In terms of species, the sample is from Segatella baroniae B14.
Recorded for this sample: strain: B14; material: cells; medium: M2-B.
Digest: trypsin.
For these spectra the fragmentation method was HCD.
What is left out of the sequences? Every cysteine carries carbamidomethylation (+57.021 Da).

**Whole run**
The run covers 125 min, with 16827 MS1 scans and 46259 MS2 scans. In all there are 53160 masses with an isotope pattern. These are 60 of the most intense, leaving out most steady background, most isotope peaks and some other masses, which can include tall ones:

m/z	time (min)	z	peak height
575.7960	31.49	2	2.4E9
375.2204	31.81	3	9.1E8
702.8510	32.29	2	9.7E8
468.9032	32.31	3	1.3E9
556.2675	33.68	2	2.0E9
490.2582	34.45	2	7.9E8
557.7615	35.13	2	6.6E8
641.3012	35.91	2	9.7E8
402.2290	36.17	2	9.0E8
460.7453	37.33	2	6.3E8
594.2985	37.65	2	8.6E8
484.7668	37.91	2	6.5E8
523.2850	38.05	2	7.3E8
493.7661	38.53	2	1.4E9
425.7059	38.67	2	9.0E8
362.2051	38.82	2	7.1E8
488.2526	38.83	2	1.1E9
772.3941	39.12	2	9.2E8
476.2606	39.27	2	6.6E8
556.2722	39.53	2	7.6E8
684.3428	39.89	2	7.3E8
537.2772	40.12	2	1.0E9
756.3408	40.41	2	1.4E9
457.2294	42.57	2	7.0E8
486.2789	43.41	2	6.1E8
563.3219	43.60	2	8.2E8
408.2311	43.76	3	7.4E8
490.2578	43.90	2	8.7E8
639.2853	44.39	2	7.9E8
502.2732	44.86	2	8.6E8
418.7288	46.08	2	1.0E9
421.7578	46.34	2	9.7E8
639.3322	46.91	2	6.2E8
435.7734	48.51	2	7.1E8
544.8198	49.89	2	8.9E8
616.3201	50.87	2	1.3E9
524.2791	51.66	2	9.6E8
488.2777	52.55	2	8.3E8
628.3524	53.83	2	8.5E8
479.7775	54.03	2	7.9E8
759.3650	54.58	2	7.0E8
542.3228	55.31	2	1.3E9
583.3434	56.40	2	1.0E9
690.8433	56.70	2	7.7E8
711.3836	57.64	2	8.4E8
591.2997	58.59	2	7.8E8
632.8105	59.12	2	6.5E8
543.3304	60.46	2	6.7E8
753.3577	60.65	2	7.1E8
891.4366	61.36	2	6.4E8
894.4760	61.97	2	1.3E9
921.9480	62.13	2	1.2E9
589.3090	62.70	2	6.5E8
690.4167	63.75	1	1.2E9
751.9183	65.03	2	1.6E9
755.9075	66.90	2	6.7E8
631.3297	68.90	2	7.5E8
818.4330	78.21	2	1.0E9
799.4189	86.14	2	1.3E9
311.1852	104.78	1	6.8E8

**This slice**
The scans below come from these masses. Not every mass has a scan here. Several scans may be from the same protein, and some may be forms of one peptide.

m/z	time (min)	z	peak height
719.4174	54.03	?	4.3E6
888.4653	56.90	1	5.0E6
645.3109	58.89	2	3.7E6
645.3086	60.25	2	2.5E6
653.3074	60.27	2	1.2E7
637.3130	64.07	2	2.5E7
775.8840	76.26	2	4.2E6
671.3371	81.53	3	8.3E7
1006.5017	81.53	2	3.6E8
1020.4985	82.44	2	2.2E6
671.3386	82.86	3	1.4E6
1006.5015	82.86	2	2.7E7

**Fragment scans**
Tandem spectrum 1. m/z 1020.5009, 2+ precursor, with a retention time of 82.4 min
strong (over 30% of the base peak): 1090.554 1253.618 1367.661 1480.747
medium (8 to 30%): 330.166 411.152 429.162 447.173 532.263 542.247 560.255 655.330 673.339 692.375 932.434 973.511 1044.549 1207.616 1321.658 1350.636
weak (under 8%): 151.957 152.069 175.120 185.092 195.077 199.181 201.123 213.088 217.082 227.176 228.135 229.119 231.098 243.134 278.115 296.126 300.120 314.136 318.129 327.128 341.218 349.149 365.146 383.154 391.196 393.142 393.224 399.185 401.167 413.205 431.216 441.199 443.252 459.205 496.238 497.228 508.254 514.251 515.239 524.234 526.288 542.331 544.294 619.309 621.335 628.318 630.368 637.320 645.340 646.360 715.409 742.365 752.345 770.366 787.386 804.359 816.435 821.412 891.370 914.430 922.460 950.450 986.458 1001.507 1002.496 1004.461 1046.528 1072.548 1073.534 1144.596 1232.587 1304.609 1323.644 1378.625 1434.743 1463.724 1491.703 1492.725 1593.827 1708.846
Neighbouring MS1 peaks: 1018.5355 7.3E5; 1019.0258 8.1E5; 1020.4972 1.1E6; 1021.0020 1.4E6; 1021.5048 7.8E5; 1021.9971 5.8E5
Putative peptide: ETTDLLNYAPTEALS[Formyl]AFR
Posterior probability: 90%
Runners-up: none
Source protein: Outer membrane protein (PBR_0332, D8DXY3, Segatella baroniae)
Annotation: 175.120: y(1), 393.224: y(3), 508.254: y(4), 621.335: y(5), 692.375: y(6), 821.412: y(7), 922.460: y(8), 1090.554: y(10), 1253.618: y(11), 1367.661: y(12), 1480.747: y(13), 1593.827: y(14), 1708.846: y(15), 231.098: b(2), 447.173: b(4), 560.255: b(5), 673.339: b(6), 787.386: b(7), 950.450: b(8), 1001.507: y(9)-18, 1002.496: y(9)-17, 1072.548: y(10)-18, 1073.534: y(10)-17, 1350.636: y(12)-17, 1463.724: y(13)-17, 213.088: b(2)-18, 314.136: b(3)-18, 429.162: b(4)-18, 542.247: b(5)-18, 655.330: b(6)-18, 770.366: b(7)-17, 932.434: b(8)-18, 1004.461: b(9)-17, 532.263: a(5), 199.181: internal LL-28, 201.123: internal DL-28, 217.082: internal TD, 227.176: internal LL, 228.135: internal LN, 229.119: internal DL, 278.115: internal NY, 300.120: internal TTD-18, 318.129: internal TTD, 330.166: internal TDL, 341.218: internal LLN, 349.149: internal NYA, 391.196: internal LNY, 399.185: internal APTE, 431.216: internal TTDL, 443.252: internal TDLL

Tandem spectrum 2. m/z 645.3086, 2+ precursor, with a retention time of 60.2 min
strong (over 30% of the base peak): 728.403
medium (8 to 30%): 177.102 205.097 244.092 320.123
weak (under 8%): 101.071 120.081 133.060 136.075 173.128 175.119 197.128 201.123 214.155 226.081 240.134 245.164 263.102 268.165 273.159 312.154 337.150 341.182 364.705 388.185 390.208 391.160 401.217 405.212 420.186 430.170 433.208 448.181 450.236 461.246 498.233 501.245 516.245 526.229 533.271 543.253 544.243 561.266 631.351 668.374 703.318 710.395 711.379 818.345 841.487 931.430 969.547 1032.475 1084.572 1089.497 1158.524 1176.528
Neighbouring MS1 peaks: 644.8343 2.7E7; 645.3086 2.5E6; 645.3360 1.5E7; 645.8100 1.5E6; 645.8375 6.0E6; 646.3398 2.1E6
Putative peptide: LSGTIDW[Oxidation]YYR
Posterior probability: 40%
Runners-up: none
Source protein: Outer membrane protein (PBR_0332, D8DXY3, Segatella baroniae), if the peptide is right
Annotation: 175.119: y(1), 501.245: y(3), 703.318: y(4), 818.345: y(5), 931.430: y(6), 1032.475: y(7), 1089.497: y(8), 1176.528: y(9), 201.123: b(2), 1158.524: y(9)-18, 240.134: b(3)-18, 341.182: b(4)-18, 173.128: a(2), 136.075: immonium Y

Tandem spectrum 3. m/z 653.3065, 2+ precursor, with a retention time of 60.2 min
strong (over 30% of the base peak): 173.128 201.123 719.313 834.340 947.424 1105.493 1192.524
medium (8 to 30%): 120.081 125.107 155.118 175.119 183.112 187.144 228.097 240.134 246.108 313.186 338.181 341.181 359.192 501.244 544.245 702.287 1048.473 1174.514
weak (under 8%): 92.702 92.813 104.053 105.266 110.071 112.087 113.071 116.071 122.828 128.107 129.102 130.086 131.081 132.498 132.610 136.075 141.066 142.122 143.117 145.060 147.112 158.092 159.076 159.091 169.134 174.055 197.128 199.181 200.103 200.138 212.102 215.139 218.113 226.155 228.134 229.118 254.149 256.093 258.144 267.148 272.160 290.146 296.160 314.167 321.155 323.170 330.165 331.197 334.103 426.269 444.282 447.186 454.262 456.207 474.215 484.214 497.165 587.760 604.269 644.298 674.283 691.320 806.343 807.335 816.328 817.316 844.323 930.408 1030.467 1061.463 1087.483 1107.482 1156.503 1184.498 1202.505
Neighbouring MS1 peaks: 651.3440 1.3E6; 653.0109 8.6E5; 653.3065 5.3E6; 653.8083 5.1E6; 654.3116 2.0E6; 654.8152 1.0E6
Putative peptide: LSGTIDW[Dioxidation]YYR
Posterior probability: 90%
Runners-up: none
Source protein: Outer membrane protein (PBR_0332, D8DXY3, Segatella baroniae)
Annotation: 175.119: y(1), 338.181: y(2), 501.244: y(3), 719.313: y(4), 834.340: y(5), 947.424: y(6), 474.215: y(6)^2, 1048.473: y(7), 1105.493: y(8), 1192.524: y(9), 201.123: b(2), 258.144: b(3), 359.192: b(4), 158.092: y(1)-17, 321.155: y(2)-17, 484.214: y(3)-17, 702.287: y(4)-17, 816.328: y(5)-18, 817.316: y(5)-17, 1030.467: y(7)-18, 1087.483: y(8)-18, 544.245: y(8)-18^2, 1174.514: y(9)-18, 587.760: y(9)-18^2, 183.112: b(2)-18, 240.134: b(3)-18, 341.181: b(4)-18, 454.262: b(5)-18, 173.128: a(2), 331.197: a(4), 644.298: precursor-18^2, 131.081: internal GT-28, 141.066: internal GT-18, 145.060: internal SG, 159.076: internal GT, 187.144: internal TI-28, 197.128: internal TI-18, 215.139: internal TI, 228.097: internal SGT-18, 229.118: internal ID, 246.108: internal SGT, 254.149: internal GTI-18, 272.160: internal GTI, 330.165: internal TID, 334.103: internal DW[Dioxidation], 447.186: internal IDW[Dioxidation], 497.165: internal DW[Dioxidation]Y, 112.087: immonium R-17, 136.075: immonium Y, 159.091: immonium W

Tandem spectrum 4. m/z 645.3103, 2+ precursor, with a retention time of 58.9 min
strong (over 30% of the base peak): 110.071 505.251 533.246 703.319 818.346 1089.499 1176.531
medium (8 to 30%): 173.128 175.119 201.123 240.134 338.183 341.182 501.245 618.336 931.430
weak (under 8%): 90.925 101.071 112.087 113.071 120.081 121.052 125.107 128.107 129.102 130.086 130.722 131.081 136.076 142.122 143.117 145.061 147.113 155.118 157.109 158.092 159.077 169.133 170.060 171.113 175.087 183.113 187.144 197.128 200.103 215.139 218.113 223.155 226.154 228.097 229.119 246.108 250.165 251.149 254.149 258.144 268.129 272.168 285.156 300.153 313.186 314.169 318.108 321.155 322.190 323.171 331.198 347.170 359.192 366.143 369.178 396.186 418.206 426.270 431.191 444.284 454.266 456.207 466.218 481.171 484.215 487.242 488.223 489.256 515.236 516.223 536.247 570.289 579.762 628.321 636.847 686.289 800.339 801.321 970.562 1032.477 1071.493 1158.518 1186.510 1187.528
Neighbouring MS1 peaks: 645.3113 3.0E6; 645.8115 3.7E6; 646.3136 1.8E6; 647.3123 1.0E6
Against scan 3, the neutral mass is about 15.99 Da lighter. The peaks in common include scan 3's b(2), b(3), b(4), y(1), y(2) and y(3). Shifted by that mass, divided by the ion's charge: scan 3's y(4) to 703.319, y(5) to 818.346, y(6) to 931.430, y(6)^2 to 466.218, y(7) to 1032.477.
Putative peptide: LSGTIDW[Oxidation]YYR
Posterior probability: 90%
Runners-up: none
Source protein: Outer membrane protein (PBR_0332, D8DXY3, Segatella baroniae)
Annotation: 175.119: y(1), 338.183: y(2), 501.245: y(3), 703.319: y(4), 818.346: y(5), 931.430: y(6), 466.218: y(6)^2, 1032.477: y(7), 1089.499: y(8), 1176.531: y(9), 201.123: b(2), 258.144: b(3), 359.192: b(4), 157.109: y(1)-18, 158.092: y(1)-17, 321.155: y(2)-17, 484.215: y(3)-17, 686.289: y(4)-17, 800.339: y(5)-18, 801.321: y(5)-17, 1071.493: y(8)-18, 536.247: y(8)-18^2, 1158.518: y(9)-18, 579.762: y(9)-18^2, 183.113: b(2)-18, 240.134: b(3)-18, 341.182: b(4)-18, 454.266: b(5)-18, 173.128: a(2), 331.198: a(4), 131.081: internal GT-28, 145.061: internal SG, 159.077: internal GT, 187.144: internal TI-28, 197.128: internal TI-18, 215.139: internal TI, 228.097: internal SGT-18, 229.119: internal ID, 246.108: internal SGT, 318.108: internal DW[Oxidation], 366.143: internal W[Oxidation]Y, 431.191: internal IDW[Oxidation], 481.171: internal DW[Oxidation]Y, 112.087: immonium R-17, 136.076: immonium Y

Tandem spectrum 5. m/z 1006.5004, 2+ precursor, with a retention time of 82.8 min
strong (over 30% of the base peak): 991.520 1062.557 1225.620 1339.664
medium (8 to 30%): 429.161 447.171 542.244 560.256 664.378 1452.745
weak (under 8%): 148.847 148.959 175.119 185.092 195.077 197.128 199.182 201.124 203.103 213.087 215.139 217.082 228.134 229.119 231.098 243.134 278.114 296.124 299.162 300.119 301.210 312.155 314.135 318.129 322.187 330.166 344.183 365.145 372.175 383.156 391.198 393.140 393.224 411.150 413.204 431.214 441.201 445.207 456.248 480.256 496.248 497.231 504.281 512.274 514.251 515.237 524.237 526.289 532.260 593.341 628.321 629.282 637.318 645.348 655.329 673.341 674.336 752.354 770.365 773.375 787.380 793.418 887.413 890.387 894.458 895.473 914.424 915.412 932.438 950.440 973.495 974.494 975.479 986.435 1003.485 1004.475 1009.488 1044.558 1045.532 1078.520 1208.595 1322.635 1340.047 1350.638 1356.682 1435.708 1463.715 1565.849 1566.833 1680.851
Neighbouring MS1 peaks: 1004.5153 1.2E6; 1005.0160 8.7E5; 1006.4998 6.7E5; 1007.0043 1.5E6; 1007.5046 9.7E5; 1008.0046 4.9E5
Compared with scan 1, this peptide measures about 28.00 Da lighter. The peaks in common include that scan's b(2), b(4), b(5), b(6), b(7), b(8), y(1) and y(3). Moved by the same mass: scan 1's y(4) to 480.256, y(5) to 593.341, y(6) to 664.378, y(7) to 793.418, y(8) to 894.458.
Putative peptide: ETTDLLNYAPTEALSAFR
Posterior probability: 99%
Runners-up: none
Source protein: Outer membrane protein (PBR_0332, D8DXY3, Segatella baroniae)
Annotation: 175.119: y(1), 322.187: y(2), 393.224: y(3), 480.256: y(4), 593.341: y(5), 664.378: y(6), 793.418: y(7), 894.458: y(8), 991.520: y(9), 1062.557: y(10), 1225.620: y(11), 1339.664: y(12), 1452.745: y(13), 1680.851: y(15), 231.098: b(2), 447.171: b(4), 560.256: b(5), 673.341: b(6), 787.380: b(7), 950.440: b(8), 974.494: y(9)-17, 1045.532: y(10)-17, 1208.595: y(11)-17, 1322.635: y(12)-17, 1435.708: y(13)-17, 213.087: b(2)-18, 314.135: b(3)-18, 429.161: b(4)-18, 542.244: b(5)-18, 655.329: b(6)-18, 932.438: b(8)-18, 203.103: a(2), 532.260: a(5), 645.348: a(6), 201.124: internal LS, 217.082: internal TD, 228.134: internal LN, 229.119: internal DL, 278.114: internal NY, 300.119: internal TTD-18, 312.155: internal TDL-18, 318.129: internal TTD, 330.166: internal TDL, 391.198: internal LNY, 431.214: internal TTDL, 456.248: internal DLLN, 504.281: internal LLNY, 512.274: internal PTEAL

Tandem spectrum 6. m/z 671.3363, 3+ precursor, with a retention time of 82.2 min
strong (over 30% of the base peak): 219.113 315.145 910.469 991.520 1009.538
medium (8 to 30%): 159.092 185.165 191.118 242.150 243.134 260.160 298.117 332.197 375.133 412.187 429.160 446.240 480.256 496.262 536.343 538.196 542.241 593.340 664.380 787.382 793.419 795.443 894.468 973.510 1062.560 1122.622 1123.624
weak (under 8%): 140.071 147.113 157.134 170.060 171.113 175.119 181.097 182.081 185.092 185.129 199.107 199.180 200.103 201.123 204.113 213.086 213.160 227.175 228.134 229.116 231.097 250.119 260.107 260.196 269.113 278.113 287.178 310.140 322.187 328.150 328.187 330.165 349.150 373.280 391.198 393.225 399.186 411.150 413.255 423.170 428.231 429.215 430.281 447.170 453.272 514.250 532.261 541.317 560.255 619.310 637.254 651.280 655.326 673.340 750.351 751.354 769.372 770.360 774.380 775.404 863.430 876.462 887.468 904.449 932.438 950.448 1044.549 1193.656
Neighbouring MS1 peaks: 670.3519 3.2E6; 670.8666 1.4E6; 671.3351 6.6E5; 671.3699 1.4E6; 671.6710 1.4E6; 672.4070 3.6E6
Same neutral mass as scan 5, in a different charge state. Recurring here: that scan's y(3), y(4), y(5), y(6), y(7), y(8), y(9) and y(10).
Putative peptide: ETTDLLNYAPTEALSAFR
Posterior probability: 99%
Runners-up: none
Source protein: Outer membrane protein (PBR_0332, D8DXY3, Segatella baroniae)
Annotation: 175.119: y(1), 322.187: y(2), 393.225: y(3), 480.256: y(4), 593.340: y(5), 664.380: y(6), 793.419: y(7), 894.468: y(8), 991.520: y(9), 496.262: y(9)^2, 1062.560: y(10), 231.097: b(2), 447.170: b(4), 560.255: b(5), 673.340: b(6), 787.382: b(7), 950.448: b(8), 775.404: y(7)-18, 876.462: y(8)-18, 973.510: y(9)-18, 1044.549: y(10)-18, 213.086: b(2)-18, 429.160: b(4)-18, 542.241: b(5)-18, 655.326: b(6)-18, 769.372: b(7)-18, 770.360: b(7)-17, 932.438: b(8)-18, 532.261: a(5), 310.140: internal PTE-18, 328.150: internal PTE, 330.165: internal TDL, 349.150: internal NYA, 391.198: internal LNY, 399.186: internal APTE
Further peaks fit a co-eluting peptide: FALVDMQYILK (2+), giving 147.113: y(1), 219.113: b(2), 260.196: y(2), 332.197: b(3), 373.280: y(3), 536.343: y(4), 795.443: y(6), 910.469: y(7), 1009.538: y(8), 1122.622: y(9), 1193.656: y(10)

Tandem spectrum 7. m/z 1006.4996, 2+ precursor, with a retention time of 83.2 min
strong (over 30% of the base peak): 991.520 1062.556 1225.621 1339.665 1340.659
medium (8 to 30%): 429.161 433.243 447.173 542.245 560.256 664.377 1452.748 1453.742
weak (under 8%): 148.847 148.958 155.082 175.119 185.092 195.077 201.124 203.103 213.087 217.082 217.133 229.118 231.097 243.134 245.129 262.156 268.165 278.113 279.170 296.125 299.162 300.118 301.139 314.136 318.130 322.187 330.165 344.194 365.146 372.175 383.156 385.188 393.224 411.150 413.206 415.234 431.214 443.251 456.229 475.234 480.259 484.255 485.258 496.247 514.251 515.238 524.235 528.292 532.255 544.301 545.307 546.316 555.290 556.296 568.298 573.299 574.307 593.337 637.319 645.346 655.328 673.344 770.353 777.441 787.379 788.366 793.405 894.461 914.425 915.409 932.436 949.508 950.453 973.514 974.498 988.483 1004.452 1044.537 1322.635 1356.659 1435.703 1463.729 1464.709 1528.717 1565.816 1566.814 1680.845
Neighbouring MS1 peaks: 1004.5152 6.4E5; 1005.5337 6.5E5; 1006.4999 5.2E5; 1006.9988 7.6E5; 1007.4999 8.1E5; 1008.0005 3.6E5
The same precursor as scan 5 and at about the same time. Shared peaks include that scan's y(6), y(8), y(9), y(10), y(11), y(12), y(13) and y(15).
Putative peptide: ETTDLLNYAPTEALSAFR
Posterior probability: 99%
Runners-up: none
Source protein: Outer membrane protein (PBR_0332, D8DXY3, Segatella baroniae)
Annotation: 175.119: y(1), 322.187: y(2), 393.224: y(3), 480.259: y(4), 593.337: y(5), 664.377: y(6), 894.461: y(8), 991.520: y(9), 1062.556: y(10), 1225.621: y(11), 1339.665: y(12), 1452.748: y(13), 1565.816: y(14), 1680.845: y(15), 231.097: b(2), 447.173: b(4), 560.256: b(5), 673.344: b(6), 787.379: b(7), 950.453: b(8), 973.514: y(9)-18, 974.498: y(9)-17, 1044.537: y(10)-18, 1322.635: y(12)-17, 213.087: b(2)-18, 314.136: b(3)-18, 429.161: b(4)-18, 542.245: b(5)-18, 655.328: b(6)-18, 770.353: b(7)-17, 932.436: b(8)-18, 1004.452: b(9)-17, 203.103: a(2), 645.346: a(6), 201.124: internal LS, 217.082: internal TD, 229.118: internal DL, 278.113: internal NY, 300.118: internal TTD-18, 318.130: internal TTD, 330.165: internal TDL, 431.214: internal TTDL, 443.251: internal TDLL, 1340.659: y(12)+i, 1453.742: y(13)+i, 1566.814: y(14)+i

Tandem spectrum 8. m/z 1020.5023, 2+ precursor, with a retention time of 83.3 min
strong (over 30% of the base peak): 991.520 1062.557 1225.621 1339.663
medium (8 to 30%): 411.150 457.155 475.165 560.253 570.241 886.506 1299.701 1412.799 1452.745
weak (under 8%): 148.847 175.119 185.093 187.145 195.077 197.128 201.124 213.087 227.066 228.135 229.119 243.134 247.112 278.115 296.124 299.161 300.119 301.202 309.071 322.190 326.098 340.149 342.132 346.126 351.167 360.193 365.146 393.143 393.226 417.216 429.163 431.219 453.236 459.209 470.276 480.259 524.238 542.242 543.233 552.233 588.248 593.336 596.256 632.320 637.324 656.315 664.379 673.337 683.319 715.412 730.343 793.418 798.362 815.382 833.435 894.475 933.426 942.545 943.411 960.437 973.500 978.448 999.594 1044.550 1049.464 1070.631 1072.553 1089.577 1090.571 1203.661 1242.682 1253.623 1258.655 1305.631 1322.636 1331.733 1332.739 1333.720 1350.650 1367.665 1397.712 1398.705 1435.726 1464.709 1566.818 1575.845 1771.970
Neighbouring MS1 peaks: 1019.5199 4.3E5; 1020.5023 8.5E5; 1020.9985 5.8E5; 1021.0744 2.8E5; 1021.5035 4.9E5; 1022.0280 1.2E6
Against scan 6, this peptide measures about 28.00 Da heavier. Recurring here: that scan's y(3), y(4), y(5), y(6), y(7), y(8), y(9) and y(10). Moved by the same mass: scan 6's b(4) to 475.165, b(5) to 588.248, b(7) to 815.382, b(8) to 978.448.
Putative peptide: ETT[Formyl]DLLNYAPTEALSAFR
Posterior probability: 80%
Runners-up: ET[Formyl]TDLLNYAPTEALSAFR [5%]
Too few site-determining ions to place the modification firmly.
Source protein: Outer membrane protein (PBR_0332, D8DXY3, Segatella baroniae)
Annotation (top candidate): 175.119: y(1), 322.190: y(2), 393.226: y(3), 480.259: y(4), 593.336: y(5), 664.379: y(6), 793.418: y(7), 894.475: y(8), 991.520: y(9), 1062.557: y(10), 1225.621: y(11), 1339.663: y(12), 1452.745: y(13), 475.165: b(4), 588.248: b(5), 815.382: b(7), 978.448: b(8), 1049.464: b(9), 973.500: y(9)-18, 1044.550: y(10)-18, 1322.636: y(12)-17, 1435.726: y(13)-17, 213.087: b(2)-18, 342.132: b(3)-18, 457.155: b(4)-18, 570.241: b(5)-18, 683.319: b(6)-18, 798.362: b(7)-17, 960.437: b(8)-18, 560.253: a(5), 201.124: internal LS, 228.135: internal LN, 229.119: internal DL, 278.115: internal NY, 346.126: internal TT[Formyl]D, 459.209: internal TT[Formyl]DL

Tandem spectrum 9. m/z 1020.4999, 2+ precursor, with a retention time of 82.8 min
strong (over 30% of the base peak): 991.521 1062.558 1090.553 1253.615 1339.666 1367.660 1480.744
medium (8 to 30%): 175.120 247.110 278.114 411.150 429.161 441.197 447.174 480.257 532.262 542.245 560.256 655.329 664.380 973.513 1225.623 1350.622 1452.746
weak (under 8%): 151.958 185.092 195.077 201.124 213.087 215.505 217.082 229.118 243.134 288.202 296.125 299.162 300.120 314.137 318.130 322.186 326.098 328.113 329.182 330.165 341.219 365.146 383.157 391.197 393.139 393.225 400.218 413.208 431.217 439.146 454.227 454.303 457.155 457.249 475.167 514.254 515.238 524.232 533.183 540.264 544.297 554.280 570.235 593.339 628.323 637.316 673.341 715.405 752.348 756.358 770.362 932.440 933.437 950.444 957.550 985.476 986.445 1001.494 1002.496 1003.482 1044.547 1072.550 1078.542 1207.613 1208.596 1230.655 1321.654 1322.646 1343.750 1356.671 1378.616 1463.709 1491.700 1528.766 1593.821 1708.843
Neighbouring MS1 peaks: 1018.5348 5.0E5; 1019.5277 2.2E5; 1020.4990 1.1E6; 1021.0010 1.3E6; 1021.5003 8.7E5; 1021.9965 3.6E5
Same precursor as scan 1 and at about the same time. A modification may sit on another residue here, which would move the fragments between the two sites. Shared peaks include scan 1's y(1), y(3), y(10), y(11), y(12), y(13), y(14) and y(15).
Putative peptide: ETTDLLNYAPT[Formyl]EALSAFR
Posterior probability: 55%
Runners-up: none
Source protein: Outer membrane protein (PBR_0332, D8DXY3, Segatella baroniae), if the peptide is right
Annotation: 175.120: y(1), 322.186: y(2), 393.225: y(3), 480.257: y(4), 593.339: y(5), 664.380: y(6), 1090.553: y(10), 1253.615: y(11), 1367.660: y(12), 1480.744: y(13), 1593.821: y(14), 1708.843: y(15), 447.174: b(4), 560.256: b(5), 673.341: b(6), 950.444: b(8), 1001.494: y(9)-18, 1002.496: y(9)-17, 1072.550: y(10)-18, 1350.622: y(12)-17, 1463.709: y(13)-17, 213.087: b(2)-18, 314.137: b(3)-18, 429.161: b(4)-18, 542.245: b(5)-18, 655.329: b(6)-18, 770.362: b(7)-17, 932.440: b(8)-18, 1003.482: b(9)-18, 532.262: a(5), 201.124: internal LS, 217.082: internal TD, 229.118: internal DL, 278.114: internal NY, 300.120: internal TTD-18, 318.130: internal TTD, 330.165: internal TDL, 341.219: internal LLN, 391.197: internal LNY, 431.217: internal TTDL, 540.264: internal PT[Formyl]EAL, 933.437: b(8)-18+i

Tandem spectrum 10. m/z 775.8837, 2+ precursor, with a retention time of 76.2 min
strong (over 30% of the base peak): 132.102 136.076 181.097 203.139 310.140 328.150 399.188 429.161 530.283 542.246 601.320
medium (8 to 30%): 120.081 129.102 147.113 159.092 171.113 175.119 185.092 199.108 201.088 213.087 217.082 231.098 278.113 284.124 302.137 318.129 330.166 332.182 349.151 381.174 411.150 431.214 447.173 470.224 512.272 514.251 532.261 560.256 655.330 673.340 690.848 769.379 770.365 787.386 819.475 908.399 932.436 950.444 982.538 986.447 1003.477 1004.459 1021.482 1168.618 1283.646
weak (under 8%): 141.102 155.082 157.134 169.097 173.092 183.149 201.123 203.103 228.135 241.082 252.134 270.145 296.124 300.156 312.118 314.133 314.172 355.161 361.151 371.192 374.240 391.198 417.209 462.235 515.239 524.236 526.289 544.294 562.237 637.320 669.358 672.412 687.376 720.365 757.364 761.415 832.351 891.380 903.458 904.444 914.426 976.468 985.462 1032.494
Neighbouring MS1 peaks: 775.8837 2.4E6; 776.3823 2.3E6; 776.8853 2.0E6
Compared with scan 7, this peptide measures about 461.23 Da lighter. Recurring here: that scan's b(2), b(4), b(5), b(6), b(7) and b(8). Shifted by that mass: that scan's y(5) to 132.102 (y(1) here), y(6) to 203.139 (y(2) here), y(9) to 530.283 (y(5) here), y(10) to 601.320 (y(6) here).
Putative peptide: ETTDLLNYAPTEAL
Posterior probability: 99%
Runners-up: none
Source protein: Outer membrane protein (PBR_0332, D8DXY3, Segatella baroniae)
Annotation: 132.102: y(1), 203.139: y(2), 332.182: y(3), 530.283: y(5), 601.320: y(6), 231.098: b(2), 447.173: b(4), 560.256: b(5), 673.340: b(6), 787.386: b(7), 950.444: b(8), 1021.482: b(9), 314.172: y(3)-18, 512.272: y(5)-18, 213.087: b(2)-18, 314.133: b(3)-18, 429.161: b(4)-18, 542.246: b(5)-18, 655.330: b(6)-18, 769.379: b(7)-18, 932.436: b(8)-18, 1003.477: b(9)-18, 1004.459: b(9)-17, 203.103: a(2), 532.261: a(5), 141.102: internal AP-28, 169.097: internal AP, 171.113: internal PT-28, 173.092: internal EA-28, 181.097: internal PT-18, 199.108: internal PT, 201.088: internal EA, 217.082: internal TD, 228.135: internal LN, 252.134: internal APT-18, 270.145: internal APT, 278.113: internal NY, 284.124: internal TEA-18, 302.137: internal TEA, 310.140: internal PTE-18, 318.129: internal TTD, 328.150: internal PTE, 330.166: internal TDL, 349.151: internal NYA, 391.198: internal LNY, 399.188: internal APTE, 431.214: internal TTDL, 462.235: internal LNYA, 136.076: immonium Y

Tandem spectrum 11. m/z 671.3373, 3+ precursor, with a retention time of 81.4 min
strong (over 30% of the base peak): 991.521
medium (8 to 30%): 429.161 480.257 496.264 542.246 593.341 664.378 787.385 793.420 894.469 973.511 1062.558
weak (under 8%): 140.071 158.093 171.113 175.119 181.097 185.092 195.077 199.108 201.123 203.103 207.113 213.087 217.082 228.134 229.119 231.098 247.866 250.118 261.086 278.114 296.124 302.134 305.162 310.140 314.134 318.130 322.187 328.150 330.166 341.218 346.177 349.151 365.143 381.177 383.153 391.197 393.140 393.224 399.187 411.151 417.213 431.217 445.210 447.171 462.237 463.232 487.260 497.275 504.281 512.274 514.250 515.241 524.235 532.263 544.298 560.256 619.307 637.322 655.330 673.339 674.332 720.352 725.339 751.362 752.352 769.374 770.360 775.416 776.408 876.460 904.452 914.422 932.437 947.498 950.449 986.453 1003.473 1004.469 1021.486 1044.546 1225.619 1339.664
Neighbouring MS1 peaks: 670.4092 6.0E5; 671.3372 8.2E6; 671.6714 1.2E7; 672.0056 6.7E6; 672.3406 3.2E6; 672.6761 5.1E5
Same precursor as scan 6. The peaks in common include that scan's y(4), y(5), y(6), y(7), y(8), y(9), y(9)^2 and y(10).
Putative peptide: ETTDLLNYAPTEALSAFR
Posterior probability: 99%
Runners-up: none
Source protein: Outer membrane protein (PBR_0332, D8DXY3, Segatella baroniae)
Annotation: 175.119: y(1), 322.187: y(2), 393.224: y(3), 480.257: y(4), 593.341: y(5), 664.378: y(6), 793.420: y(7), 894.469: y(8), 991.521: y(9), 496.264: y(9)^2, 1062.558: y(10), 1225.619: y(11), 1339.664: y(12), 231.098: b(2), 447.171: b(4), 560.256: b(5), 673.339: b(6), 787.385: b(7), 950.449: b(8), 1021.486: b(9), 158.093: y(1)-17, 305.162: y(2)-17, 463.232: y(4)-17, 775.416: y(7)-18, 876.460: y(8)-18, 973.511: y(9)-18, 487.260: y(9)-18^2, 1044.546: y(10)-18, 213.087: b(2)-18, 314.134: b(3)-18, 429.161: b(4)-18, 542.246: b(5)-18, 655.330: b(6)-18, 769.374: b(7)-18, 770.360: b(7)-17, 932.437: b(8)-18, 1003.473: b(9)-18, 203.103: a(2), 532.263: a(5), 171.113: internal PT-28, 181.097: internal PT-18, 199.108: internal PT, 201.123: internal LS, 217.082: internal TD, 228.134: internal LN, 229.119: internal DL, 250.118: internal NY-28, 278.114: internal NY, 302.134: internal TEA, 310.140: internal PTE-18, 318.130: internal TTD, 328.150: internal PTE, 330.166: internal TDL, 341.218: internal LLN, 349.151: internal NYA, 391.197: internal LNY, 399.187: internal APTE, 431.217: internal TTDL, 462.237: internal LNYA, 504.281: internal LLNY, 512.274: internal PTEAL, 1004.469: b(9)-18+i

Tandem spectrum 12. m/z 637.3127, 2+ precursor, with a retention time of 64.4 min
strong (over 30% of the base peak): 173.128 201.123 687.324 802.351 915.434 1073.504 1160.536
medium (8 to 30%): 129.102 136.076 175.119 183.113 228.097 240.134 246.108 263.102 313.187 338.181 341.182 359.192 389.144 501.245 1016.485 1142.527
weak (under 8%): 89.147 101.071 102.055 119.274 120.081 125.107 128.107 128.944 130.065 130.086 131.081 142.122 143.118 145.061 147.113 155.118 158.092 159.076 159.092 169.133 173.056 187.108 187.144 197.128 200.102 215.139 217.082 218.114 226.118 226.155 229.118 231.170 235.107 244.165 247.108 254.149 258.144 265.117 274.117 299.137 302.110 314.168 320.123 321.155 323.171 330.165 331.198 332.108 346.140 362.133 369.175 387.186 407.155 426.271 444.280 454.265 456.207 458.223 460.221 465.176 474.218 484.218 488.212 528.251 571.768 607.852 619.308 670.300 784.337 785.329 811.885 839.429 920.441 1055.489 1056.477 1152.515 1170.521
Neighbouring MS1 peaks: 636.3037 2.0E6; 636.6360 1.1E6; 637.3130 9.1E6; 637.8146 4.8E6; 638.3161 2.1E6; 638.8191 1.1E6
Compared with scan 4, this peptide measures about 16.00 Da lighter. Recurring here: that scan's b(2), b(3), b(4), y(1), y(2) and y(3). Moved by the same mass, divided by the ion's charge: that scan's y(4) to 687.324, y(5) to 802.351, y(6) to 915.434, y(6)^2 to 458.223, y(7) to 1016.485.
Putative peptide: LSGTIDWYYR
Posterior probability: 99%
Runners-up: none
Source protein: Outer membrane protein (PBR_0332, D8DXY3, Segatella baroniae)
Annotation: 175.119: y(1), 338.181: y(2), 501.245: y(3), 687.324: y(4), 802.351: y(5), 915.434: y(6), 458.223: y(6)^2, 1016.485: y(7), 1073.504: y(8), 1160.536: y(9), 201.123: b(2), 258.144: b(3), 359.192: b(4), 158.092: y(1)-17, 321.155: y(2)-17, 484.218: y(3)-17, 670.300: y(4)-17, 784.337: y(5)-18, 785.329: y(5)-17, 1055.489: y(8)-18, 1056.477: y(8)-17, 528.251: y(8)-18^2, 1142.527: y(9)-18, 571.768: y(9)-18^2, 183.113: b(2)-18, 240.134: b(3)-18, 341.182: b(4)-18, 454.265: b(5)-18, 173.128: a(2), 331.198: a(4), 131.081: internal GT-28, 145.061: internal SG, 159.076: internal GT, 187.144: internal TI-28, 197.128: internal TI-18, 215.139: internal TI, 228.097: internal SGT-18, 229.118: internal ID, 246.108: internal SGT, 330.165: internal TID, 387.186: internal GTID, 465.176: internal DWY, 136.076: immonium Y, 159.092: immonium W

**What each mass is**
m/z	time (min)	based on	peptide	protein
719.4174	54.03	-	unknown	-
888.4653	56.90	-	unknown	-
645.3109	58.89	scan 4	LSGTIDW[Oxidation]YYR	Outer membrane protein (D8DXY3)
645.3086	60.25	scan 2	LSGTIDW[Oxidation]YYR (only a guess)	Outer membrane protein (D8DXY3), if the peptide is right
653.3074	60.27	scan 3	LSGTIDW[Dioxidation]YYR	Outer membrane protein (D8DXY3)
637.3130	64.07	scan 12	LSGTIDWYYR	Outer membrane protein (D8DXY3)
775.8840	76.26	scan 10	ETTDLLNYAPTEAL	Outer membrane protein (D8DXY3)
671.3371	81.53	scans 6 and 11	ETTDLLNYAPTEALSAFR	Outer membrane protein (D8DXY3)
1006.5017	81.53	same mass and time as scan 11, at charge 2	ETTDLLNYAPTEALSAFR	Outer membrane protein (D8DXY3)
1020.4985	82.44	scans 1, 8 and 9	ETTDLLNYAPTEALS[Formyl]AFR	Outer membrane protein (D8DXY3)
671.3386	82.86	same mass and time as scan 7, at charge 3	ETTDLLNYAPTEALSAFR	Outer membrane protein (D8DXY3)
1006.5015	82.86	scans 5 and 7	ETTDLLNYAPTEALSAFR	Outer membrane protein (D8DXY3)

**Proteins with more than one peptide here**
- Scans 1, 3, 4, 5, 6, 7, 8, 10, 11 and 12: 3 peptides of Outer membrane protein (PBR_0332, D8DXY3, Segatella baroniae). These scans cover residues 727-754 of its 1030 residues. Scans 2 and 9 may belong here too.